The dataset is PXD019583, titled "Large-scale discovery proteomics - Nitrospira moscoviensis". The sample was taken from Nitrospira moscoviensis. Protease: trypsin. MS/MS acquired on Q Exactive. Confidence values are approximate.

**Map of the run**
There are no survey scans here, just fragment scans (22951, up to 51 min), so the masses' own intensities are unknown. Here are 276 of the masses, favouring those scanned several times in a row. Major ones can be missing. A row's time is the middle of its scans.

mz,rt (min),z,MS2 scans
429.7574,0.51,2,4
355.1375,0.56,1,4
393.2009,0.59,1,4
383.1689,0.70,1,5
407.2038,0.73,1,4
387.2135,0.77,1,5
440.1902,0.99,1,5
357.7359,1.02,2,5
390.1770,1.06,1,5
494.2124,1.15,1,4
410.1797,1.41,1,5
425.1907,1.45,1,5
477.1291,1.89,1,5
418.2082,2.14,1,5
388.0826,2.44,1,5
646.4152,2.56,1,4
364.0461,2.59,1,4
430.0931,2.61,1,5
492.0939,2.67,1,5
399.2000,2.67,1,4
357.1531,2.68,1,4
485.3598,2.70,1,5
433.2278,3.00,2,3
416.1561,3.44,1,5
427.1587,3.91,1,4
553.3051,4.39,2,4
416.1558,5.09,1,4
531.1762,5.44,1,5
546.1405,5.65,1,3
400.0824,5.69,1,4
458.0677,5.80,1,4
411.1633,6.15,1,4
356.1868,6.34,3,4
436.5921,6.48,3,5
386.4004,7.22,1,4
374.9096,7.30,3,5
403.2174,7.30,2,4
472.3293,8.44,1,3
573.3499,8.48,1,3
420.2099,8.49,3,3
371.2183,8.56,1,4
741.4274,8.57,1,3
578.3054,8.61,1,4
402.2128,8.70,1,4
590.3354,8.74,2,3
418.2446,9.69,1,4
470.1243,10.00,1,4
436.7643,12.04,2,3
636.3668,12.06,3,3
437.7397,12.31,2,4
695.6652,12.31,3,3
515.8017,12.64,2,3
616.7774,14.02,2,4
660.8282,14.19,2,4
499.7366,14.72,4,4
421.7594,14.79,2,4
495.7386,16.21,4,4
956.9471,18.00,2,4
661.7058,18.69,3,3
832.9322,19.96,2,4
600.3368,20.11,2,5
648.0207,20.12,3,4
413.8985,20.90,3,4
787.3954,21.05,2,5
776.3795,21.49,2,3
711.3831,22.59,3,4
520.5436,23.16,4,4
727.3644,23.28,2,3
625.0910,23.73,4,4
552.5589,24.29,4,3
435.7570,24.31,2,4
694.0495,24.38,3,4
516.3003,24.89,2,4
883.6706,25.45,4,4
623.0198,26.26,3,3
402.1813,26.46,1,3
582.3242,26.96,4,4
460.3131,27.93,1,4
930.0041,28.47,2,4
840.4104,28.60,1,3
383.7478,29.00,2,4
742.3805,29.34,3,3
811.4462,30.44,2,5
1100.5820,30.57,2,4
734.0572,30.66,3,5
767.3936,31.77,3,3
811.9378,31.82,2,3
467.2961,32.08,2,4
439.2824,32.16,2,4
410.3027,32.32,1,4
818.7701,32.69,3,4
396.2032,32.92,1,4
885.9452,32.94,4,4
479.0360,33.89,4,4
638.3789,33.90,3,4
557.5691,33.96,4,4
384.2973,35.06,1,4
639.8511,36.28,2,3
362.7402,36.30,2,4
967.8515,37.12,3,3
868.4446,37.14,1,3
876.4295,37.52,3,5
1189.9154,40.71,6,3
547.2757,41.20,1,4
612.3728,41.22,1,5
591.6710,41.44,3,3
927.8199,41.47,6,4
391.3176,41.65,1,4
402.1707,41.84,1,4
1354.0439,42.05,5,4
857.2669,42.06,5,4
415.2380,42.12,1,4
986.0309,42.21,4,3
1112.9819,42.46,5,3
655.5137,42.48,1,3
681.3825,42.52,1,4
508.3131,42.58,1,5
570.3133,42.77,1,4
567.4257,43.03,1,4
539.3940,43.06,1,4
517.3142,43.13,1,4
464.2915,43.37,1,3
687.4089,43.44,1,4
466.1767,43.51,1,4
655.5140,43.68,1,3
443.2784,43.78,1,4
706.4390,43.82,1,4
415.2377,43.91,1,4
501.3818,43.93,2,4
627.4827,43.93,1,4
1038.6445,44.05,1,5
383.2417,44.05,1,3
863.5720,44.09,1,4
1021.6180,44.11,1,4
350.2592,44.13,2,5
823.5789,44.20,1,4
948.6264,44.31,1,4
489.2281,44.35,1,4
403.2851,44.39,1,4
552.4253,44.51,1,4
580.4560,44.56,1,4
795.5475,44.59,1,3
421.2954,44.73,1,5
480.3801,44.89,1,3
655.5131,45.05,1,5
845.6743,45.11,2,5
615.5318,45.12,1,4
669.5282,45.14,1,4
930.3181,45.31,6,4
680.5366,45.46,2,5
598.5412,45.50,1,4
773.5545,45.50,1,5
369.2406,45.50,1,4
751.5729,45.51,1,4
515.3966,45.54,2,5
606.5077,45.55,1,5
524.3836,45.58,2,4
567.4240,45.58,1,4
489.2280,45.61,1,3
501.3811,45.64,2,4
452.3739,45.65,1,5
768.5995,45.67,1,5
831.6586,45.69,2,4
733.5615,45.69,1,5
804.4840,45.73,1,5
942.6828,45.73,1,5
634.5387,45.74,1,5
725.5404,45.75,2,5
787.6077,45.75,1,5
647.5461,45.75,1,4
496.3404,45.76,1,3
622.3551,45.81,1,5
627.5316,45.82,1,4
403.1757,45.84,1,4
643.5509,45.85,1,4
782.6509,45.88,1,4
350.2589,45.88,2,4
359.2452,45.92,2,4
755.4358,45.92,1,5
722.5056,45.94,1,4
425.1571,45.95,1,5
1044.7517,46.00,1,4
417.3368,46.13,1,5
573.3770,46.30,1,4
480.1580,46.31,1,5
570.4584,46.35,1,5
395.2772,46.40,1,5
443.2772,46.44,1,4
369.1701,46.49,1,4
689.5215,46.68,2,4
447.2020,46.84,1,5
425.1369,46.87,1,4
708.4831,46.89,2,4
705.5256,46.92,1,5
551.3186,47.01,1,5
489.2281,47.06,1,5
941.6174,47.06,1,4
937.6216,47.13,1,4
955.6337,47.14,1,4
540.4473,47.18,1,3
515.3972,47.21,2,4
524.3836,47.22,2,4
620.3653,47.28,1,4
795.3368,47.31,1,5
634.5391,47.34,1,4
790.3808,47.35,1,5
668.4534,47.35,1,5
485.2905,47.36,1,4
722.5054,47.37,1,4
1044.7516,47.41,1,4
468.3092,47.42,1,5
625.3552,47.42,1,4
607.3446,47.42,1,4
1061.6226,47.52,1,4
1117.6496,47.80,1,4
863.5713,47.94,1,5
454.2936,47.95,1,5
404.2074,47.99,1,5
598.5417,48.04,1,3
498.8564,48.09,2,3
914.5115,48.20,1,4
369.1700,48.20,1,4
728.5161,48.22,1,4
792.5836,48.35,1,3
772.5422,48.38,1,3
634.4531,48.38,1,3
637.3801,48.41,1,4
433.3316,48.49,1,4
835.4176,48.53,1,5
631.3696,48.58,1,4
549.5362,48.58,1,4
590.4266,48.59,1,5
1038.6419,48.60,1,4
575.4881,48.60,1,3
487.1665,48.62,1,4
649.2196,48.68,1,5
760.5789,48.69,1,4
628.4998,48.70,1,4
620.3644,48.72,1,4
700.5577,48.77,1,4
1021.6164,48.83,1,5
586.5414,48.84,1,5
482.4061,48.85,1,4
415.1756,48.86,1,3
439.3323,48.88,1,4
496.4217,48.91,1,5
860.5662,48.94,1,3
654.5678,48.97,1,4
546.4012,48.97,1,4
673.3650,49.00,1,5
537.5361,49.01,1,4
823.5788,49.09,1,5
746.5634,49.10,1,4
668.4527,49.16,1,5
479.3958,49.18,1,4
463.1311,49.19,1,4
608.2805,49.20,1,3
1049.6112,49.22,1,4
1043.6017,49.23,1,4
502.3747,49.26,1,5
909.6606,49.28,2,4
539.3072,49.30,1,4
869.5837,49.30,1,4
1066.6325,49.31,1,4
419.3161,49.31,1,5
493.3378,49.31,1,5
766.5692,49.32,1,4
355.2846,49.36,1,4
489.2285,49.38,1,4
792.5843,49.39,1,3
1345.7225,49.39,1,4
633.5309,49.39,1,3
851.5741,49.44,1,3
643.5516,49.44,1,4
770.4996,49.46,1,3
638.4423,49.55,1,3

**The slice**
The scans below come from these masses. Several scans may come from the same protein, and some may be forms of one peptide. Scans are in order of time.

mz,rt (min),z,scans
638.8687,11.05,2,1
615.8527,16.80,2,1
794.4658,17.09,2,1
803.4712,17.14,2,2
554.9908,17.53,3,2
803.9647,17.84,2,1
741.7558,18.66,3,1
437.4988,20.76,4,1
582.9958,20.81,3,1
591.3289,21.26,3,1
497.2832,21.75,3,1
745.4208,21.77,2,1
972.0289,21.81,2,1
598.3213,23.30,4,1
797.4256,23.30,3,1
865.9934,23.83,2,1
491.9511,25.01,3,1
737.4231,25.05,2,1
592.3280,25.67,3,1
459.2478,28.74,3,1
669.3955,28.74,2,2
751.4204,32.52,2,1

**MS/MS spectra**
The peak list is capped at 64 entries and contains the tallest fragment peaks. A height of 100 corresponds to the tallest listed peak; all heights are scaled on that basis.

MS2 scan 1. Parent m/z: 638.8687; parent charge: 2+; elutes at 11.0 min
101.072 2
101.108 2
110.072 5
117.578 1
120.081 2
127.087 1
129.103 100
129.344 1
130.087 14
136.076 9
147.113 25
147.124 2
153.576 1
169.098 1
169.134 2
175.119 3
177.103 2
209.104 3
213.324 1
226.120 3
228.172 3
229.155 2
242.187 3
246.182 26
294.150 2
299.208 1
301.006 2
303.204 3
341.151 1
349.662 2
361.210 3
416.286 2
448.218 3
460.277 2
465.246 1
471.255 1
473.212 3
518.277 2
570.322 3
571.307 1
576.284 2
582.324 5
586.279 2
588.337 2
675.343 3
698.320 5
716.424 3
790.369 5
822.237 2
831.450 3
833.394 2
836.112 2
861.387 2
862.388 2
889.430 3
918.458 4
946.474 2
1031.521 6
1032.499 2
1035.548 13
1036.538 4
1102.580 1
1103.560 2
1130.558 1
Match: IKGFDKQVDVK
Estimated probability: 99%
From: ATP synthase subunit alpha (atpA, A0A0K2G725)
Assigned peaks: y1-H2O = 129.103, y2 = 246.182, y1 = 147.113, y1-NH3 = 130.087, y9 = 1035.548, y10^2+ = 582.324, b2 = 242.187, y2-H2O = 228.172, internal KGFD = 448.218, y7 = 831.450, y5-H2O = 570.322, y3 = 361.210, Imm-K = 101.108, y5 = 588.337, y2-NH3 = 229.155, Imm-F = 120.081, y4 = 460.277, Imm-Q = 101.072, y9^2+ = 518.277, y5-NH3 = 571.307, b3 = 299.208, internal DKQV = 471.255

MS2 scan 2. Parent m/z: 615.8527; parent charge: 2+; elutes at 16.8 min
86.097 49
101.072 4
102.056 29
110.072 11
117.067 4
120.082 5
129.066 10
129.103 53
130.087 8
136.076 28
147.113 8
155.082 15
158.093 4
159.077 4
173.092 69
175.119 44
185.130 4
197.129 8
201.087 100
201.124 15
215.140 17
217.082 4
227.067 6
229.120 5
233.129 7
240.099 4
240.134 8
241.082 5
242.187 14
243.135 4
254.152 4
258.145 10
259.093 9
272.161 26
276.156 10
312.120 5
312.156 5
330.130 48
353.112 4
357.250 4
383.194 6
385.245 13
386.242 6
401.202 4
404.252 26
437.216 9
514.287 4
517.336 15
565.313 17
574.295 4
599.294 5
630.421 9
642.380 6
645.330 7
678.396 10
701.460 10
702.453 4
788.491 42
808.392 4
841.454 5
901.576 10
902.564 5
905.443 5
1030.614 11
Match: AEEISAIIKEK
Estimated probability: 99%
From: ATP synthase subunit alpha (atpA, A0A0K2G725)
Assigned peaks: b2 = 201.087, a2 = 173.092, y1-H2O = 129.103, Imm-L/I = 86.097, b3 = 330.130, y7 = 788.491, Imm-E = 102.056, y3 = 404.252, internal ISA = 272.161, internal EI-CO = 215.140, internal IS = 201.124, y4 = 517.336, internal IK = 242.187, internal ISAI = 385.245, y9 = 1030.614, y2 = 276.156, y8 = 901.576, y2-H2O = 258.145, y6 = 701.460, y5 = 630.421, internal EE = 259.093, y1 = 147.113, y1-NH3 = 130.087, y3-H2O = 386.242, internal EE-H2O = 241.082, b3-H2O = 312.120, internal EISA = 401.202, internal SA = 159.077, internal AI = 185.130, internal EI = 243.135, internal ISA-H2O = 254.152

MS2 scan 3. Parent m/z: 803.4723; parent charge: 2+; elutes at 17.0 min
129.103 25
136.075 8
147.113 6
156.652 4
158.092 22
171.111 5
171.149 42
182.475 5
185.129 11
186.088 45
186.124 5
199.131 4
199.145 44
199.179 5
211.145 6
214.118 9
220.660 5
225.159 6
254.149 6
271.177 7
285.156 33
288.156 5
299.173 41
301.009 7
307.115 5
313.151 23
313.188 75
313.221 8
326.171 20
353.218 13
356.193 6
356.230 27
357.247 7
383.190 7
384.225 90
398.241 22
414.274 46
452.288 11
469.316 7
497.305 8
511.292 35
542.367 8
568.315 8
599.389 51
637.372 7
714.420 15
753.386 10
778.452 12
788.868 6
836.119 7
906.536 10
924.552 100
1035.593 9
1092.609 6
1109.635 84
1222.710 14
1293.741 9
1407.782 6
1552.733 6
Match: VVNAIGQPIDGKGPIK
Estimated probability: 99%
From: ATP synthase subunit alpha (atpA, A0A0K2G725)
Assigned peaks: y9 = 924.552, b4 = 384.225, y11 = 1109.635, b3 = 313.188, y6 = 599.389, y4 = 414.274, internal NA = 186.088, b2 = 199.145, a2 = 171.149, internal NAI = 299.173, internal VNA = 285.156, a4 = 356.230, y1-H2O = 129.103, internal VNAI = 398.241, internal NA-CO = 158.092, internal PID = 326.171, y7 = 714.420, y12 = 1222.710, internal AI = 185.129, y9-H2O = 906.536, y10-NH3 = 1035.593, y13 = 1293.741, internal VN = 214.118, y5 = 542.367, b5 = 497.305, a5 = 469.316, internal PIDG = 383.190, y3 = 357.247, y1 = 147.113, internal NAIG = 356.193, y11-NH3 = 1092.609, internal PI = 211.145, internal GK = 186.124, internal IG = 171.111

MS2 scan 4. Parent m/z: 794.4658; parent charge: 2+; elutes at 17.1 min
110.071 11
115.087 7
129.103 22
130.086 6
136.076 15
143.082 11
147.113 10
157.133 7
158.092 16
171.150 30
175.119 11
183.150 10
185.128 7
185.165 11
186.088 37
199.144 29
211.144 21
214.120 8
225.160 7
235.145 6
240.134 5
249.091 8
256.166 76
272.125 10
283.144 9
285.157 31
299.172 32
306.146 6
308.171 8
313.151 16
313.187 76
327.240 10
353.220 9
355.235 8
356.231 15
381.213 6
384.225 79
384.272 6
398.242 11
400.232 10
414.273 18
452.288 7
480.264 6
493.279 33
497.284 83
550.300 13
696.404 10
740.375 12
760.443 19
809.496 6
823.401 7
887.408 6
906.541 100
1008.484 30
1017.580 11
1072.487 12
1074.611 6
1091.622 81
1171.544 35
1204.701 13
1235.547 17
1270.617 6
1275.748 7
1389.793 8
Relative to scan 3, this peptide measures about 18.01 Da lighter. Shared peaks include scan 3's b2, b3, b4, y1 and y4. Moved by the same mass: that scan's y7 to 696.404, y9 to 906.541, y11 to 1091.622, y12 to 1204.701, y13 to 1275.748.
Match: VVNAIGQPID[-18.0106]GKGPIK
Estimated probability: 65%
From: ATP synthase subunit alpha (atpA, A0A0K2G725), if the peptide is right
Assigned peaks: y9 = 906.541, y11 = 1091.622, b4 = 384.225, b3 = 313.187, internal PID[-18.0106]GK = 493.279, internal NAI = 299.172, internal VNA = 285.157, a2 = 171.150, b2 = 199.144, y1-H2O = 129.103, y4 = 414.273, a4 = 356.231, internal PID[-18.0106]GKG = 550.300, y12 = 1204.701, internal VNAI = 398.242, y10-NH3 = 1017.580, y1 = 147.113, y7 = 696.404, y14 = 1389.793, y13 = 1275.748, y1-NH3 = 130.086, y8 = 809.496

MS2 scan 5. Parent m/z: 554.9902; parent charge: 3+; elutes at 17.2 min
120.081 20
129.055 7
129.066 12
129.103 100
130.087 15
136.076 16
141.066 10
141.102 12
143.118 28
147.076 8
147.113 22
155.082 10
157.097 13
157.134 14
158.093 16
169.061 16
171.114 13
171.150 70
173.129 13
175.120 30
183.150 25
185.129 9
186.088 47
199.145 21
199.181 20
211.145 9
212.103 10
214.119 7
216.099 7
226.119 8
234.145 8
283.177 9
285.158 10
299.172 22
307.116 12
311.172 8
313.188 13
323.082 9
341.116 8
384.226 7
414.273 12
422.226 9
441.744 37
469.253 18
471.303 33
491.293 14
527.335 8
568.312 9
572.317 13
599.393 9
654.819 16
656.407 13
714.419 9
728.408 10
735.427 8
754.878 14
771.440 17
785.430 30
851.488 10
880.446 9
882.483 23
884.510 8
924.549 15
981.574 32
Relative to scan 3, the neutral mass is about 57.02 Da heavier. The peaks in common include scan 3's b2, b3, b4, y1 and y4. Shifted by that mass: scan 3's y5 to 599.393, y6 to 656.407, y7 to 771.440, y9 to 981.574.
Match: VVNAIGQPIDGK[+57.0215]GPIK
Estimated probability: 65%
From: ATP synthase subunit alpha (atpA, A0A0K2G725), if the peptide is right
Assigned peaks: y1-H2O = 129.103, a2 = 171.150, y9 = 981.574, internal NAI = 299.172, y1 = 147.113, b2 = 199.145, y7 = 771.440, y1-NH3 = 130.087, y9^2+ = 491.293, b3 = 313.188, y6 = 656.407, y4 = 414.273, internal VNA = 285.158, internal PIDGK[+57.0215] = 568.312, y5 = 599.393, b4 = 384.226

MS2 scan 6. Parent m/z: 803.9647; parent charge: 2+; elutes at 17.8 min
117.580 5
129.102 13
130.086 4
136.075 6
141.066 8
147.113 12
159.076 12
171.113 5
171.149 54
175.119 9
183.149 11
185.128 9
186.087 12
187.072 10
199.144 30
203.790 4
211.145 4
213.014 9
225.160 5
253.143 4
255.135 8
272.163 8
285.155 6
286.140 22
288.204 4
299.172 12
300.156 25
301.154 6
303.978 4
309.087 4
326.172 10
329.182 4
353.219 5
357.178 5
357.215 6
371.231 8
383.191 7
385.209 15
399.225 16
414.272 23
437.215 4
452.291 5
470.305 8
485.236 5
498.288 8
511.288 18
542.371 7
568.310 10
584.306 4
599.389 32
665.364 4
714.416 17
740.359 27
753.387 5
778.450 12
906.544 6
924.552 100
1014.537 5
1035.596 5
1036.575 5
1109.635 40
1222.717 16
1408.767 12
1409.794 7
Against scan 3, the neutral mass is about 0.98 Da heavier. The peaks in common include that scan's y1, y4, y5, y6, y7, y9, y11 and y12. Shifted by that mass: scan 3's b4 to 385.209, b5 to 498.288.
Match: VVN[+0.9840]AIGQPIDGKGPIK
Estimated probability: 98%
From: ATP synthase subunit alpha (atpA, A0A0K2G725)
Assigned peaks: y9 = 924.552, a2 = 171.149, y11 = 1109.635, y6 = 599.389, b2 = 199.144, internal N[+0.9840]AI = 300.156, y4 = 414.272, internal VN[+0.9840]A = 286.140, internal PIDGK = 511.288, y7 = 714.416, y12 = 1222.717, internal VN[+0.9840]AI = 399.225, b4 = 385.209, y1-H2O = 129.102, y1 = 147.113, internal IGQ = 299.172, internal GQ = 186.087, internal N[+0.9840]A-CO = 159.076, internal PI-CO = 183.149, internal PIDGKG = 568.310, internal PID = 326.172, internal N[+0.9840]A = 187.072, internal AI = 185.128, b5 = 498.288, internal PIDG = 383.191, y5 = 542.371, a4 = 357.215, y9-H2O = 906.544, internal DGK = 301.154, internal N[+0.9840]AIG = 357.178, internal IG = 171.113, y1-NH3 = 130.086, b7-H2O = 665.364, internal PI = 211.145

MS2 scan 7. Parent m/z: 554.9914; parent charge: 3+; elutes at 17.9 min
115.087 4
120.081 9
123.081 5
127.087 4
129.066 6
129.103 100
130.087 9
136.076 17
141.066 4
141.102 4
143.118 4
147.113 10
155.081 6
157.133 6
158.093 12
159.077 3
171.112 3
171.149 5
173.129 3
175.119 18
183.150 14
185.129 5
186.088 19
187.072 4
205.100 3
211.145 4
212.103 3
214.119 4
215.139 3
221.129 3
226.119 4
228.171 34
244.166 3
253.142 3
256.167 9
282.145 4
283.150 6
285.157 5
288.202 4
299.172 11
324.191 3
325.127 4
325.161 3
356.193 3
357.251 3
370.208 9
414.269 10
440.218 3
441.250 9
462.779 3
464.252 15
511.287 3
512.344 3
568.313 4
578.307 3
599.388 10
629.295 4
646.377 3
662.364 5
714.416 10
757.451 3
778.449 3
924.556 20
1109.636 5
Compared with scan 3, the neutral mass is about 57.02 Da heavier. The peaks in common include that scan's y1, y3, y4, y6, y7, y9 and y11. Shifted by that mass: that scan's b2 to 256.167, b3 to 370.208, b4 to 441.250.
Match: [+57.0215]-VVNAIGQPIDGKGPIK
Estimated probability: 75%
From: ATP synthase subunit alpha (atpA, A0A0K2G725), if the peptide is right
Assigned peaks: a1 = 129.103, a2 = 228.171, y9 = 924.556, internal NA = 186.088, internal PI-CO = 183.150, internal NA-CO = 158.093, internal NAI = 299.172, y1 = 147.113, y6 = 599.388, y7 = 714.416, y4 = 414.269, y1-NH3 = 130.087, b4 = 441.250, b2 = 256.167, b3 = 370.208, internal GP = 155.081, internal AI-CO = 157.133, y11 = 1109.636, internal AI = 185.129, internal VNA = 285.157, internal PI = 211.145, internal QP = 226.119, internal IG-CO = 143.118, internal PIDGKG = 568.313, internal VN = 214.119, internal GP-CO = 127.087, internal IG = 171.112, internal PIDGK = 511.287, internal NAIG = 356.193, y3 = 357.251, y9^2+ = 462.779

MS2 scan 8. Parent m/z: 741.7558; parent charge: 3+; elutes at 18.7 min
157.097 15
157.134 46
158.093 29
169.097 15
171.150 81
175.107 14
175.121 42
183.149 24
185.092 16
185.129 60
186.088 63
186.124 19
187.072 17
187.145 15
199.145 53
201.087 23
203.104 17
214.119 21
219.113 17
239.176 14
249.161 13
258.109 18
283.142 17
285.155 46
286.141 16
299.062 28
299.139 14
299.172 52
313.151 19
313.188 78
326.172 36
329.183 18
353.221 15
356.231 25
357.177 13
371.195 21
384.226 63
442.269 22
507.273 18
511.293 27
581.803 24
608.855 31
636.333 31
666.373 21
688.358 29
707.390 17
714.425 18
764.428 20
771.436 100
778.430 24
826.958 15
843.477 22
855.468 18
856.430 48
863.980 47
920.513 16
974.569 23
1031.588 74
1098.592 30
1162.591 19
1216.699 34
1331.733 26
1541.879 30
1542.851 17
Relative to scan 3, the neutral mass is about 617.32 Da heavier. Recurring here: scan 3's b2, b3 and b4. Moved by the same mass: scan 3's y1 to 764.428 (y7 here), y3 to 974.569 (y9 here), y4 to 1031.588 (y10 here), y6 to 1216.699 (y12 here), y7 to 1331.733 (y13 here).
Match: VVNAIGQPIDGKGPIKSSLSSR
Estimated probability: 99%
From: ATP synthase subunit alpha (atpA, A0A0K2G725)
Assigned peaks: y15^2+ = 771.436, a2 = 171.150, b3 = 313.188, y10 = 1031.588, internal NA = 186.088, b4 = 384.226, internal AI = 185.129, b2 = 199.145, internal NAI = 299.172, y17^2+ = 863.980, internal AI-CO = 157.134, internal VNA = 285.155, y1 = 175.121, internal PID = 326.172, y12 = 1216.699, y6 = 636.333, y12^2+ = 608.855, y15 = 1541.879, y1-NH3 = 158.093, internal PIDGK = 511.293, y13 = 1331.733, a4 = 356.231, y9 = 974.569, y13^2+ = 666.373, internal VN = 214.119, y7 = 764.428, internal GK = 186.124, y17-NH3^2+ = 855.468, internal GQP = 283.142, internal IDG = 286.141, y18^2+ = 920.513, y16-NH3^2+ = 826.958

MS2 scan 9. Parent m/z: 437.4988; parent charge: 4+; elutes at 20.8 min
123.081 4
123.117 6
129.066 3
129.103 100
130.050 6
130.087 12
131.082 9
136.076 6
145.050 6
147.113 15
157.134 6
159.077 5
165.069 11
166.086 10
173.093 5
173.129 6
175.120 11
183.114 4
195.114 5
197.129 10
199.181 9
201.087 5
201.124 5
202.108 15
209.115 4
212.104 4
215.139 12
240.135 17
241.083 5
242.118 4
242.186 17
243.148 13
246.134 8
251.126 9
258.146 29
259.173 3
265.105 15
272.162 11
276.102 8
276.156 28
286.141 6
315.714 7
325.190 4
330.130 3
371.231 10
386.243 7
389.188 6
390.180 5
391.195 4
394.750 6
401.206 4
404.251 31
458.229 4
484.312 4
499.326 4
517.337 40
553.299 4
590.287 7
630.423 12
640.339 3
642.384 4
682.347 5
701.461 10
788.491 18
Relative to scan 2, this peptide measures about 516.28 Da heavier. Shared peaks include that scan's y1, y2, y3, y4, y5, y6 and y7.
Match: M[+15.9949]QIKAEEISAIIKEK
Estimated probability: 99%
From: ATP synthase subunit alpha (atpA, A0A0K2G725)
Assigned peaks: y1-H2O = 129.103, y4 = 517.337, y3 = 404.251, y2-H2O = 258.146, y2 = 276.156, y7 = 788.491, y1 = 147.113, y1-NH3 = 130.087, y5 = 630.423, internal ISA = 272.162, y6 = 701.461, internal IKE = 371.231, b2 = 276.102, y3-H2O = 386.243, y5^2+ = 315.714, b3 = 389.188, y7^2+ = 394.750, b3-CH4SO = 325.190, internal KAEE = 458.229, y4-H2O = 499.326, b2-CH4SO = 212.104, internal EISA = 401.206, internal IIKE = 484.312, internal AEE = 330.130, y4^2+ = 259.173

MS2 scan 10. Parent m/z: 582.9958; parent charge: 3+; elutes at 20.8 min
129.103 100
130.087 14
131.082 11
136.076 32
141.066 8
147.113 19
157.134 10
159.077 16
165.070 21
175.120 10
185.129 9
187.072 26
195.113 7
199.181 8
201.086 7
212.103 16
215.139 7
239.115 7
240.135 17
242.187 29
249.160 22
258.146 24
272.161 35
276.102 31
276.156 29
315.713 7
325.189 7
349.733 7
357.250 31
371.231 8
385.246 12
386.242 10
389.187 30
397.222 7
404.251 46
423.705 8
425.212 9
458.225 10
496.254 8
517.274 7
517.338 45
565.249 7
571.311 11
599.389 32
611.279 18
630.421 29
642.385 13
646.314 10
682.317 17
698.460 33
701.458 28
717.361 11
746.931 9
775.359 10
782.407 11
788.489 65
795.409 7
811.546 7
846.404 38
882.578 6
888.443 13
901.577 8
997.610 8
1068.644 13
The same neutral mass as scan 9, in a different charge state and at about the same time. Shared peaks include that scan's y1, y2, y3, y4, y5, y5^2+, y6 and y7.
Match: M[+15.9949]QIKAEEISAIIKEK
Estimated probability: 99%
From: ATP synthase subunit alpha (atpA, A0A0K2G725)
Assigned peaks: y1-H2O = 129.103, y7 = 788.489, y3 = 404.251, y4 = 517.338, b7 = 846.404, internal ISA = 272.161, b2 = 276.102, b3 = 389.187, y5 = 630.421, y2 = 276.156, y6 = 701.458, y2-H2O = 258.146, y1 = 147.113, b2-CH4SO = 212.103, y1-NH3 = 130.087, internal ISAI = 385.246, b6 = 717.361, b7-CH4SO = 782.407, internal KAEE = 458.225, y3-H2O = 386.242, b7^2+ = 423.705, internal IKE = 371.231, y8 = 901.577, y5^2+ = 315.713, b3-CH4SO = 325.189
Further peaks fit a co-eluting peptide: YLIEEGGIDR/2 at m/z 582.80, with y1 = 175.120, y5 = 517.274, y6 = 646.314, y7 = 775.359, y8 = 888.443

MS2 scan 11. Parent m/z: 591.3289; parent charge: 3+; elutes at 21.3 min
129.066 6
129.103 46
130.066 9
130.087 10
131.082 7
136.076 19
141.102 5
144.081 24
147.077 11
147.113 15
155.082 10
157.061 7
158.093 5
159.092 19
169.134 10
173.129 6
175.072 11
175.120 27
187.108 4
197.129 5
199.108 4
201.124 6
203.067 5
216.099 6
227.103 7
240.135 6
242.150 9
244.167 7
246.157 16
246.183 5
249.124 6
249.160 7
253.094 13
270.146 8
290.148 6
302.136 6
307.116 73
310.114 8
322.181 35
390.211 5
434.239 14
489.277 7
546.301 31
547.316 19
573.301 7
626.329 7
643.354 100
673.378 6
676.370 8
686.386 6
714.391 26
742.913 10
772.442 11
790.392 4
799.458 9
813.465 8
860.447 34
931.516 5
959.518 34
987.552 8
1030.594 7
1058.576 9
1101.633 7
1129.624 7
Match: SSLSSRIEVVAPGVNTR
Estimated probability: 99%
From: ATP synthase subunit alpha (atpA, A0A0K2G725)
Assigned peaks: y6 = 643.354, y6^2+ = 322.181, b9 = 959.518, b8 = 860.447, y5 = 546.301, y1 = 175.120, y7 = 714.391, b2 = 175.072, a2 = 147.077, y14^2+ = 742.913, internal PG = 155.082, y15^2+ = 799.458, b3-H2O = 270.146, y8 = 813.465, b11 = 1129.624, a11 = 1101.633, y4 = 489.277, y6-NH3 = 626.329, b2-H2O = 157.061, internal SL = 201.124, internal SL-CO = 173.129, internal NT = 216.099, y3 = 390.211, y1-NH3 = 158.093

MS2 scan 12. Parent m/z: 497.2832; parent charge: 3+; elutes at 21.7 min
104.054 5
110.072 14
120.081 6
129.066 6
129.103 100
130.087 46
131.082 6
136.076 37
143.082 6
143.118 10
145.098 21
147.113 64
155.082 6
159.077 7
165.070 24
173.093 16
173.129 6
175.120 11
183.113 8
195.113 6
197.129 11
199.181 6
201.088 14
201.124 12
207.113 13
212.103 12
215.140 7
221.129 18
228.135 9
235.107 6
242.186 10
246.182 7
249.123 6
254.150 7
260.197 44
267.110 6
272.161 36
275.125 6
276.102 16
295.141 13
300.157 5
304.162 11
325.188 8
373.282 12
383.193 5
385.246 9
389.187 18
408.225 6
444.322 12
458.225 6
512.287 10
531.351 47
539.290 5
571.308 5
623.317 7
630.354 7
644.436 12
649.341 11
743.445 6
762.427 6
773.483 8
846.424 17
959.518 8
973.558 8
Relative to scan 10, the neutral mass is about 257.14 Da lighter. The peaks in common include scan 10's b2, b3 and y1. Shifted by that mass: scan 10's y4 to 260.197 (y2 here), y5 to 373.282 (y3 here), y6 to 444.322 (y4 here), y7 to 531.351 (y5 here), y8 to 644.436 (y6 here).
Match: M[+15.9949]QIKAEEISAIIK
Estimated probability: 99%
From: ATP synthase subunit alpha (atpA, A0A0K2G725)
Assigned peaks: y1-H2O = 129.103, y1 = 147.113, y5 = 531.351, y1-NH3 = 130.087, y2 = 260.197, internal ISA = 272.161, b3 = 389.187, b2 = 276.102, y3 = 373.282, y4 = 444.322, b2-CH4SO = 212.103, y6 = 644.436, y2-H2O = 242.186, internal ISAI = 385.246, b3-CH4SO = 325.188, y9 = 973.558, y7 = 773.483, internal ISA-H2O = 254.150, internal KAEE = 458.225, Imm-M = 104.054

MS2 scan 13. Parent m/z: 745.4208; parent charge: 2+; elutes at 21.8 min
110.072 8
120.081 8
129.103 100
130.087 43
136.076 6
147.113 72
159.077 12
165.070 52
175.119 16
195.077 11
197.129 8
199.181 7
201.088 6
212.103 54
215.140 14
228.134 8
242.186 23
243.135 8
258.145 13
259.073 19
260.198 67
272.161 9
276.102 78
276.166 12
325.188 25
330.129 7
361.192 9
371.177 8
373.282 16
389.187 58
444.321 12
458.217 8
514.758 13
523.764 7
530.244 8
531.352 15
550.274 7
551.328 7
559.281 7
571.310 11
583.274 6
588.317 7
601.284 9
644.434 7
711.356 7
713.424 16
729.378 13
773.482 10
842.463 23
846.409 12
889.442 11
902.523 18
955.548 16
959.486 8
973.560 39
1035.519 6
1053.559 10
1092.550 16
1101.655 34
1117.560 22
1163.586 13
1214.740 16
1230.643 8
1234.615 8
The same neutral mass as scan 12, at another charge and at about the same time. The peaks in common include scan 12's y1, y2, y3, y4, y5, y6, y7 and y9.
Match: M[+15.9949]QIKAEEISAIIK
Estimated probability: 99%
From: ATP synthase subunit alpha (atpA, A0A0K2G725)
Assigned peaks: y1-H2O = 129.103, b2 = 276.102, y1 = 147.113, y2 = 260.198, b3 = 389.187, b2-CH4SO = 212.103, y1-NH3 = 130.087, y9 = 973.560, y10 = 1101.655, b3-CH4SO = 325.188, y2-H2O = 242.186, b10 = 1117.560, b2-NH3 = 259.073, y8 = 902.523, y11 = 1214.740, y3 = 373.282, y9-H2O = 955.548, precursor-CH4SO^2+ = 713.424, y5 = 531.352, internal EI-CO = 215.140, b9-H2O^2+ = 514.758, internal SA = 159.077, y4 = 444.321, b7 = 846.409, b10-CH4SO = 1053.559, y7 = 773.482, internal ISA = 272.161, a3 = 361.192, internal EI = 243.135, b8 = 959.486, b11 = 1230.643, b3-H2O = 371.177, internal AEE = 330.129, b9^2+ = 523.764, y10^2+ = 551.328, b5 = 588.317, b10-H2O^2+ = 550.274, y6 = 644.434, b10^2+ = 559.281, internal AE = 201.088

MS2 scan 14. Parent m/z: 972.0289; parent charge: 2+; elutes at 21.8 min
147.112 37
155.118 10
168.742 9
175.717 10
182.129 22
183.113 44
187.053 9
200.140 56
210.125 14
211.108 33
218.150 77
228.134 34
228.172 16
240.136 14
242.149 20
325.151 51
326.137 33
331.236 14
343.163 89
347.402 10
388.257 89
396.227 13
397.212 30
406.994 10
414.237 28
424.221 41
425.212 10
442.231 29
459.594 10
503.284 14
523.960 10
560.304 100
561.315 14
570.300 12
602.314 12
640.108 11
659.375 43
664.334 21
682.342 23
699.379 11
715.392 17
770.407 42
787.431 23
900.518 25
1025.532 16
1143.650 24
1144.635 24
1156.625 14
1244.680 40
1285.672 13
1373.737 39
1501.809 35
Match: QVDVKETGSVIQVGDGIAK
Estimated probability: 99%
From: ATP synthase subunit alpha (atpA, A0A0K2G725)
Assigned peaks: y6 = 560.304, b3 = 343.163, y4 = 388.257, y2 = 218.150, a2 = 200.140, b3-H2O = 325.151, y7 = 659.375, y8-NH3 = 770.407, b4-H2O = 424.221, y13 = 1244.680, y14 = 1373.737, y1 = 147.112, y15 = 1501.809, b2 = 228.134, b3-NH3 = 326.137, b2-NH3 = 211.108, b4 = 442.231, a4 = 414.237, y9 = 900.518, y12 = 1143.650, b6-NH3 = 682.342, y8 = 787.431, internal IQ = 242.149, b10-H2O = 1025.532, internal VK = 228.172, b2-H2O = 210.125, b11 = 1156.625, y5 = 503.284, y3 = 331.236, b11-NH3^2+ = 570.300, b6 = 699.379

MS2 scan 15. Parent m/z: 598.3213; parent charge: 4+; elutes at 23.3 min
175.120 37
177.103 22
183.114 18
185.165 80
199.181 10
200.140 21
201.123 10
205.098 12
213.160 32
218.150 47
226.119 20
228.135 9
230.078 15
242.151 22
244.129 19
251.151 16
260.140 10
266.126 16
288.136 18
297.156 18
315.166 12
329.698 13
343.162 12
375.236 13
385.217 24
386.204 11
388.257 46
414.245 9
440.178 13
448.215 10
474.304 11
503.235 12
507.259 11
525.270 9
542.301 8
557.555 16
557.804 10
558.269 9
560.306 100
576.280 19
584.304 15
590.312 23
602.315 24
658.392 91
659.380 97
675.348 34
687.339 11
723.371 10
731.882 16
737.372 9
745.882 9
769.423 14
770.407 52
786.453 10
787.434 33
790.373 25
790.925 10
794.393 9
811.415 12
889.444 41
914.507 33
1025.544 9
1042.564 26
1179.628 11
Relative to scan 14, this peptide measures about 447.21 Da heavier. Recurring here: that scan's y2, y4, y6, y7 and y8. Shifted by that mass: that scan's b2 to 675.348 (b6 here), b3 to 790.373 (b7 here), b4 to 889.444 (b8 here).
Match: GFDKQVDVKETGSVIQVGDGIAK
Estimated probability: 99%
From: ATP synthase subunit alpha (atpA, A0A0K2G725)
Assigned peaks: y6 = 560.306, y7 = 659.380, y8-NH3 = 770.407, y2 = 218.150, y4 = 388.257, b8 = 889.444, b6 = 675.348, y8 = 787.434, b7 = 790.373, y8-H2O^2+ = 385.217, a2 = 177.103, internal IQ = 242.151, y2-H2O = 200.140, b5 = 576.280, internal DK = 244.129, internal GDG = 230.078, y8-H2O = 769.423, b2 = 205.098, internal QVD = 343.162, y2-NH3 = 201.123, b5-H2O = 558.269, b14-NH3^2+ = 737.372, b14^2+ = 745.882, internal QV = 228.135
Further peaks fit a co-eluting peptide: VLTWLHQGAQPSVTVR/3 at m/z 598.00, with y1 = 175.120, b2 = 213.160, y3 = 375.236, y4 = 474.304, y6 = 658.392, y7 = 786.453, y9 = 914.507, y10 = 1042.564, y11 = 1179.628

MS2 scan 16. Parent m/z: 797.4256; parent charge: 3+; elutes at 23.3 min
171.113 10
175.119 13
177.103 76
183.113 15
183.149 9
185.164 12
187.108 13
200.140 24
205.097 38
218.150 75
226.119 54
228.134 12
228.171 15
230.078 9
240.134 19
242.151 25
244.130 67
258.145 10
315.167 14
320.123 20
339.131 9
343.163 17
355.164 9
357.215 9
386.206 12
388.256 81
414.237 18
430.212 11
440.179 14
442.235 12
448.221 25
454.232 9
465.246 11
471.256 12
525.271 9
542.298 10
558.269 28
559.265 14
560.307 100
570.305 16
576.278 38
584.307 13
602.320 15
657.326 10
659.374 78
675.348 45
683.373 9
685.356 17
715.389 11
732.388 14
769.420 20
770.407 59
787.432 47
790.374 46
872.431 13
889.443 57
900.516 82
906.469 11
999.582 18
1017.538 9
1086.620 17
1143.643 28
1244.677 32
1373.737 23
Same neutral mass as scan 15, in a different charge state and at about the same time. Shared peaks include scan 15's b6, b7, b8, y2, y4, y6, y7 and y8.
Match: GFDKQVDVKETGSVIQVGDGIAK
Estimated probability: 99%
From: ATP synthase subunit alpha (atpA, A0A0K2G725)
Assigned peaks: y6 = 560.307, y9 = 900.516, y4 = 388.256, y7 = 659.374, a2 = 177.103, y2 = 218.150, internal DK = 244.130, y8-NH3 = 770.407, b8 = 889.443, y8 = 787.432, b7 = 790.374, b6 = 675.348, b5 = 576.278, b2 = 205.097, y13 = 1244.677, b5-H2O = 558.269, y12 = 1143.643, internal IQ = 242.151, b4 = 448.221, y2-H2O = 200.140, y14 = 1373.737, b3 = 320.123, y8-H2O = 769.420, internal KE-H2O = 240.134, y10 = 999.582, internal QVD = 343.163, y11 = 1086.620, internal VK = 228.171, internal SV = 187.108, internal QV = 228.134, internal DKQV = 471.256, b4-H2O = 430.212, y6-H2O = 542.298, internal GI = 171.113, internal KE = 258.145, b9 = 1017.538, internal VKE = 357.215, internal GDG = 230.078

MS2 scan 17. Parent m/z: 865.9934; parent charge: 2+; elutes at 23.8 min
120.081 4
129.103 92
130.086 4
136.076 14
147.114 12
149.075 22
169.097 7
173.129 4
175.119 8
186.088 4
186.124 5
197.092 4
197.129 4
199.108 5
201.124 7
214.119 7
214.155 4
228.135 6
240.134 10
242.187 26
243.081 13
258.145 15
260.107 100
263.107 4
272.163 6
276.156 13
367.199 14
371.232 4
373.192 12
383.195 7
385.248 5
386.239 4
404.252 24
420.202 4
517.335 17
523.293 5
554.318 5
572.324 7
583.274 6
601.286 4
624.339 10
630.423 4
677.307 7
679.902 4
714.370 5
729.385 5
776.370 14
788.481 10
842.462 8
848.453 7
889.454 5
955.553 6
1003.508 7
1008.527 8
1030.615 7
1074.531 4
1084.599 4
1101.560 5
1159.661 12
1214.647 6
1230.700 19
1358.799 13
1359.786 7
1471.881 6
Against scan 10, the neutral mass is about 15.99 Da lighter. The peaks in common include scan 10's y1, y2, y3, y4, y5 and y7. Shifted by that mass: that scan's b2 to 260.107, b3 to 373.192.
Match: MQIKAEEISAIIKEK
Estimated probability: 99%
From: ATP synthase subunit alpha (atpA, A0A0K2G725)
Assigned peaks: b2 = 260.107, y1-H2O = 129.103, internal IK = 242.187, y3 = 404.252, y11 = 1230.700, y4 = 517.335, y2-H2O = 258.145, b2-NH3 = 243.081, y2 = 276.156, y12 = 1358.799, b3 = 373.192, y1 = 147.114, y10 = 1159.661, y7 = 788.481, b5 = 572.324, internal IS = 201.124, y9 = 1030.615, b11 = 1214.647, internal ISA = 272.163, y13 = 1471.881, b5-H2O = 554.318, b10 = 1101.560, internal ISAI = 385.248, y5 = 630.423, y1-NH3 = 130.086, y12^2+ = 679.902, internal IKE = 371.232, y3-H2O = 386.239, internal IS-CO = 173.129

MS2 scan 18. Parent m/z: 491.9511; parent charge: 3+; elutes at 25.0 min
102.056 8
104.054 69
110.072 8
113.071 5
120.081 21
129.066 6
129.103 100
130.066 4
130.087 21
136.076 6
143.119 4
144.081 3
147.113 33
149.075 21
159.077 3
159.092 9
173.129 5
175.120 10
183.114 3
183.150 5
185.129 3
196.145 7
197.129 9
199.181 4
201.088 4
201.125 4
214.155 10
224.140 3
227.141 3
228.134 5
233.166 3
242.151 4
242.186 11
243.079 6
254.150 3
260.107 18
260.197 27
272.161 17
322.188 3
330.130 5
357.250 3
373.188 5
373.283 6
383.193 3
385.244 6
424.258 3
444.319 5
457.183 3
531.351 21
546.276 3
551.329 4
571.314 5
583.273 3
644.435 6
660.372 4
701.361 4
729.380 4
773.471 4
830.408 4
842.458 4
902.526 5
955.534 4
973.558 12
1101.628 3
Against scan 13, this peptide measures about 16.00 Da lighter. Shared peaks include scan 13's y3, y4, y5, y6, y7, y8, y9 and y10^2+. Moved by the same mass: scan 13's b2 to 260.107, b3 to 373.188, b7 to 830.408.
Match: MQIKAEEISAIIK
Estimated probability: 99%
From: ATP synthase subunit alpha (atpA, A0A0K2G725)
Assigned peaks: y1-H2O = 129.103, Imm-M = 104.054, y1 = 147.113, y2 = 260.197, y1-NH3 = 130.087, y5 = 531.351, b2 = 260.107, internal ISA = 272.161, y9 = 973.558, y2-H2O = 242.186, internal QI-CO = 214.155, Imm-E = 102.056, y3 = 373.283, y6 = 644.435, b2-NH3 = 243.079, internal ISAI = 385.244, y8 = 902.526, internal IS-CO = 173.129, internal AEE = 330.130, y4 = 444.319, b3 = 373.188, internal IS = 201.125, b7 = 830.408, internal AE = 201.088, y7 = 773.471, y10^2+ = 551.329, internal QI = 242.151, b6 = 701.361, internal IS-H2O = 183.114, internal SA = 159.077, internal ISA-H2O = 254.150, internal AI = 185.129

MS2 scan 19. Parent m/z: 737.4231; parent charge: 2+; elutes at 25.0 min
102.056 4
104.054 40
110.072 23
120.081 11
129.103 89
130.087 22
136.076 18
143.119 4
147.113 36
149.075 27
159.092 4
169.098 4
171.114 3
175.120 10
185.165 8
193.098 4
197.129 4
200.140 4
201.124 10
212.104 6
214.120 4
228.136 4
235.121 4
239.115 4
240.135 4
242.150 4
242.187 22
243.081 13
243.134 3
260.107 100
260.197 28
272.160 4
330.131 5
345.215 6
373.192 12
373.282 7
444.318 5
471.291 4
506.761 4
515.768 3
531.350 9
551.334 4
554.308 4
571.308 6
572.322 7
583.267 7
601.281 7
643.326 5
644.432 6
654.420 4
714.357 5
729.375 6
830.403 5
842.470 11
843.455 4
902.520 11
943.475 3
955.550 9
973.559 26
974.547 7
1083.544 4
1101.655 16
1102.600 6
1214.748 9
Same neutral mass as scan 18, at another charge and at about the same time. Recurring here: scan 18's y2, y3, y4, y5, y6, y8, y9 and y10^2+.
Match: MQIKAEEISAIIK
Estimated probability: 99%
From: ATP synthase subunit alpha (atpA, A0A0K2G725)
Assigned peaks: b2 = 260.107, y1-H2O = 129.103, Imm-M = 104.054, y1 = 147.113, y2 = 260.197, y9 = 973.559, y2-H2O = 242.187, y1-NH3 = 130.087, y10 = 1101.655, b2-NH3 = 243.081, b3 = 373.192, y8 = 902.520, internal IS = 201.124, y5 = 531.350, y9-H2O = 955.550, y11 = 1214.748, b5 = 572.322, y3 = 373.282, y6 = 644.432, y4 = 444.318, b7 = 830.403, internal AEE = 330.131, internal QI = 242.150, internal KA = 200.140, y10^2+ = 551.334, b10-H2O = 1083.544, Imm-E = 102.056, b9-H2O^2+ = 506.761, b5-H2O = 554.308, internal ISA = 272.160, internal EI = 243.134, b9^2+ = 515.768

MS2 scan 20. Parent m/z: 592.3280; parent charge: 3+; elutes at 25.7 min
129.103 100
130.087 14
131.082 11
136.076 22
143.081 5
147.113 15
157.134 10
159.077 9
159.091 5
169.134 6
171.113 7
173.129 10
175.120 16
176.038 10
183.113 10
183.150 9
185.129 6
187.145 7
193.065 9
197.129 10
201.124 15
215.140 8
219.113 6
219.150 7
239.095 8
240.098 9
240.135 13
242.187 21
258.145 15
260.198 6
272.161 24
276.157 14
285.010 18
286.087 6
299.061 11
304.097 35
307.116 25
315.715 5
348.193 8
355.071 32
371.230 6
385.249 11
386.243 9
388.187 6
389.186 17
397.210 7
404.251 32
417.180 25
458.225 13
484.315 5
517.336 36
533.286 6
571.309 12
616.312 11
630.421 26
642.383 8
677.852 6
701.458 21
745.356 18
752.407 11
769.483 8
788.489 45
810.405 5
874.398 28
Against scan 9, the neutral mass is about 28.00 Da heavier. Shared peaks include that scan's y1, y2, y3, y4, y5, y5^2+, y6 and y7. Moved by the same mass: that scan's b2 to 304.097, b3 to 417.180.
Match: [+27.9949]-M[+15.9949]QIKAEEISAIIKEK
Estimated probability: 90%
From: ATP synthase subunit alpha (atpA, A0A0K2G725)
Assigned peaks: y1-H2O = 129.103, y7 = 788.489, y4 = 517.336, b2 = 304.097, y3 = 404.251, b7 = 874.398, y5 = 630.421, b3 = 417.180, internal ISA = 272.161, internal IK = 242.187, y6 = 701.458, b6 = 745.356, a3 = 389.186, internal IS = 201.124, y2-H2O = 258.145, y1 = 147.113, y2 = 276.157, y1-NH3 = 130.087, internal KAEE = 458.225, b5 = 616.312, internal SA-CO = 131.082, b1 = 176.038, internal AI-CO = 157.134, internal IS-CO = 173.129, internal IS-H2O = 183.113, internal SA = 159.077, y3-H2O = 386.243, b2-CH4SO = 240.098, internal AI = 185.129, b2-H2O = 286.087, b12-NH3^2+ = 677.852, internal IKE = 371.230, b7-CH4SO = 810.405, y5^2+ = 315.715, internal IIKE = 484.315

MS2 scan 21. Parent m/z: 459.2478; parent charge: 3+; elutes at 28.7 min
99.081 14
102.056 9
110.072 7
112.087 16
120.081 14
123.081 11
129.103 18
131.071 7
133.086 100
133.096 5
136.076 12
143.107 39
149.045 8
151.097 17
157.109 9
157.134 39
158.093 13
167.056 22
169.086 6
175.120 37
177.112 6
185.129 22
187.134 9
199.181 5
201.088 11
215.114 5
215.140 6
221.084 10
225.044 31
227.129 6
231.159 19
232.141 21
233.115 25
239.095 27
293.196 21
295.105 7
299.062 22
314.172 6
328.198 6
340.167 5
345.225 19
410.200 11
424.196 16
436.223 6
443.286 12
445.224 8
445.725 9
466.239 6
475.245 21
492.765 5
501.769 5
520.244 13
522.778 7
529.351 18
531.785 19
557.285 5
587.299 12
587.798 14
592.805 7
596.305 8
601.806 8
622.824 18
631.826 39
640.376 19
Match: IAEIPVGEALIGR with a calcium ion in place of two protons (+37.947 Da) (unlocalised)
Estimated probability: 90%
From: ATP synthase subunit alpha (atpA, A0A0K2G725)
Assigned peaks: a2 = 157.134, y12^2+ = 631.826, y1 = 175.120, b2 = 185.129, y2 = 232.141, y9^2+ = 475.245, y3 = 345.225, y10^2+ = 531.785, y12-H2O^2+ = 622.824, y5 = 529.351, Imm-R-NH3 = 112.087, y11-NH3^2+ = 587.798, y1-NH3 = 158.093, y11-H2O^2+ = 587.299, y1-H2O = 157.109, Imm-E = 102.056, y11^2+ = 596.305, y10-H2O^2+ = 522.778, y3-NH3 = 328.198, y9-H2O^2+ = 466.239, b3 = 314.172, y2-NH3 = 215.114

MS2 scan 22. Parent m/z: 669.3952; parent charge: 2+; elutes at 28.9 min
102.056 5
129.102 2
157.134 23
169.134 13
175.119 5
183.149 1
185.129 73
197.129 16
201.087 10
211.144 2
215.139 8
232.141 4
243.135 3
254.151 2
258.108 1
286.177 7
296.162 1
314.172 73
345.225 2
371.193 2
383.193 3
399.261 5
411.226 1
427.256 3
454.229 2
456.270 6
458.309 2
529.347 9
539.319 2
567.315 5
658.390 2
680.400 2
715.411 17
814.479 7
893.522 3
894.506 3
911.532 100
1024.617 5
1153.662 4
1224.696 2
Compared with scan 21, this peptide measures about 37.95 Da lighter. The peaks in common include scan 21's b2, b3, y1, y2, y3 and y5. Moved by the same mass, divided by the ion's charge: that scan's y9^2+ to 456.270.
Match: IAEIPVGEALIGR
Estimated probability: 99%
From: ATP synthase subunit alpha (atpA, A0A0K2G725)
Assigned peaks: y9 = 911.532, b2 = 185.129, b3 = 314.172, a2 = 157.134, y7 = 715.411, internal PV = 197.129, internal PV-CO = 169.134, internal AE = 201.087, y5 = 529.347, internal EI-CO = 215.139, a3 = 286.177, y8 = 814.479, y9^2+ = 456.270, Imm-E = 102.056, internal PVGEAL = 567.315, y1 = 175.119, y10 = 1024.617, a4 = 399.261, y2 = 232.141, y11 = 1153.662, y9-NH3 = 894.506, internal EI = 243.135, y9-H2O = 893.522, b4 = 427.256, internal PVGE = 383.193, internal PVGEA = 454.229, y3 = 345.225, b7 = 680.400, y12 = 1224.696, y6 = 658.390, internal PVG = 254.151, internal GEAL = 371.193, y4 = 458.309, internal IP = 211.144, internal GEA = 258.108, internal AEIP = 411.226, internal IP-CO = 183.149, b3-H2O = 296.162

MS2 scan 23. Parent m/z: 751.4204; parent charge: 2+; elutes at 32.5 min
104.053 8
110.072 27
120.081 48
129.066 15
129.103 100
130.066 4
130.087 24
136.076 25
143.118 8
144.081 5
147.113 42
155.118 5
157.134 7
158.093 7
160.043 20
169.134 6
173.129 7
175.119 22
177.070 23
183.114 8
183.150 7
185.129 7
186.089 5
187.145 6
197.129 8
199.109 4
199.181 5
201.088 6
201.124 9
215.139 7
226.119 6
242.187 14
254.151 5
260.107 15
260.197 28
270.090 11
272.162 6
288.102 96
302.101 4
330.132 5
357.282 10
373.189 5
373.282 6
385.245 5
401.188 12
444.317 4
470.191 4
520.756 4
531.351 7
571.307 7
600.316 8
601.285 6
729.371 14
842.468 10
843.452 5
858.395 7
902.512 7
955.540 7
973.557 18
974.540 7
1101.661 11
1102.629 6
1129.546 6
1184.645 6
Against scan 19, this peptide measures about 27.99 Da heavier. Shared peaks include that scan's y1, y2, y3, y4, y5, y8, y9 and y10. Shifted by that mass: scan 19's b2 to 288.102, b3 to 401.188, b5 to 600.316, b7 to 858.395.
Match: [+27.9949]-MQIKAEEISAIIK
Estimated probability: 90%
From: ATP synthase subunit alpha (atpA, A0A0K2G725)
Assigned peaks: y1-H2O = 129.103, b2 = 288.102, y1 = 147.113, y2 = 260.197, y1-NH3 = 130.087, b1 = 160.043, y9 = 973.557, a2 = 260.107, b6 = 729.371, y2-H2O = 242.187, b3 = 401.188, y10 = 1101.661, b2-H2O = 270.090, internal IS = 201.124, b5 = 600.316, Imm-M = 104.053, internal IS-H2O = 183.114, y5 = 531.351, b7 = 858.395, internal AI = 185.129, y9-H2O = 955.540, internal AI-CO = 157.134, internal IS-CO = 173.129, y8 = 902.512, b10 = 1129.546, y3 = 373.282, internal AE = 201.088, internal ISA = 272.162, internal ISAI = 385.245, a3 = 373.189, internal ISA-H2O = 254.151, internal AEE = 330.132, y4 = 444.317, b9-H2O^2+ = 520.756

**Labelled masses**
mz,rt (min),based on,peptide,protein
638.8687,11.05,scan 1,IKGFDKQVDVK,atpA
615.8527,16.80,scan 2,AEEISAIIKEK,atpA
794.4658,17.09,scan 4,VVNAIGQPID[-18.0106]GKGPIK (uncertain),"atpA, if the peptide is right"
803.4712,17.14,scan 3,VVNAIGQPIDGKGPIK,atpA
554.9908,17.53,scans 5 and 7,[+57.0215]-VVNAIGQPIDGKGPIK (uncertain),"atpA, if the peptide is right"
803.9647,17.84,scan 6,VVN[+0.9840]AIGQPIDGKGPIK,atpA
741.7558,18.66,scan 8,VVNAIGQPIDGKGPIKSSLSSR,atpA
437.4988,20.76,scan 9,M[+15.9949]QIKAEEISAIIKEK,atpA
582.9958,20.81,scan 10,M[+15.9949]QIKAEEISAIIKEK,atpA
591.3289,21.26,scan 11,SSLSSRIEVVAPGVNTR,atpA
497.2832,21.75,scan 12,M[+15.9949]QIKAEEISAIIK,atpA
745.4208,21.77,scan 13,M[+15.9949]QIKAEEISAIIK,atpA
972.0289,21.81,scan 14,QVDVKETGSVIQVGDGIAK,atpA
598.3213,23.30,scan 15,GFDKQVDVKETGSVIQVGDGIAK,atpA
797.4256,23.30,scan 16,GFDKQVDVKETGSVIQVGDGIAK,atpA
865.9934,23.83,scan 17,MQIKAEEISAIIKEK,atpA
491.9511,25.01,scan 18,MQIKAEEISAIIK,atpA
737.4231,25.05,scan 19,MQIKAEEISAIIK,atpA
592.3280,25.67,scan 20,[+27.9949]-M[+15.9949]QIKAEEISAIIKEK,atpA
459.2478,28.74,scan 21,IAEIPVGEALIGR with a calcium ion in place of two protons (+37.947 Da); the site is not settled,atpA
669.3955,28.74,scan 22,IAEIPVGEALIGR,atpA
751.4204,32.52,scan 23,[+27.9949]-MQIKAEEISAIIK,atpA

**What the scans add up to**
- Scans 1, 2, 3, 6, 8, 9, 10, 11, 12, 13, 14, 15, 16, 17, 18, 19, 20, 21, 22 and 23: 10 peptides of ATP synthase subunit alpha (atpA, A0A0K2G725). These scans cover residues 1-40 and 94-139 of its 505 residues. Scans 4, 5 and 7 may belong here too.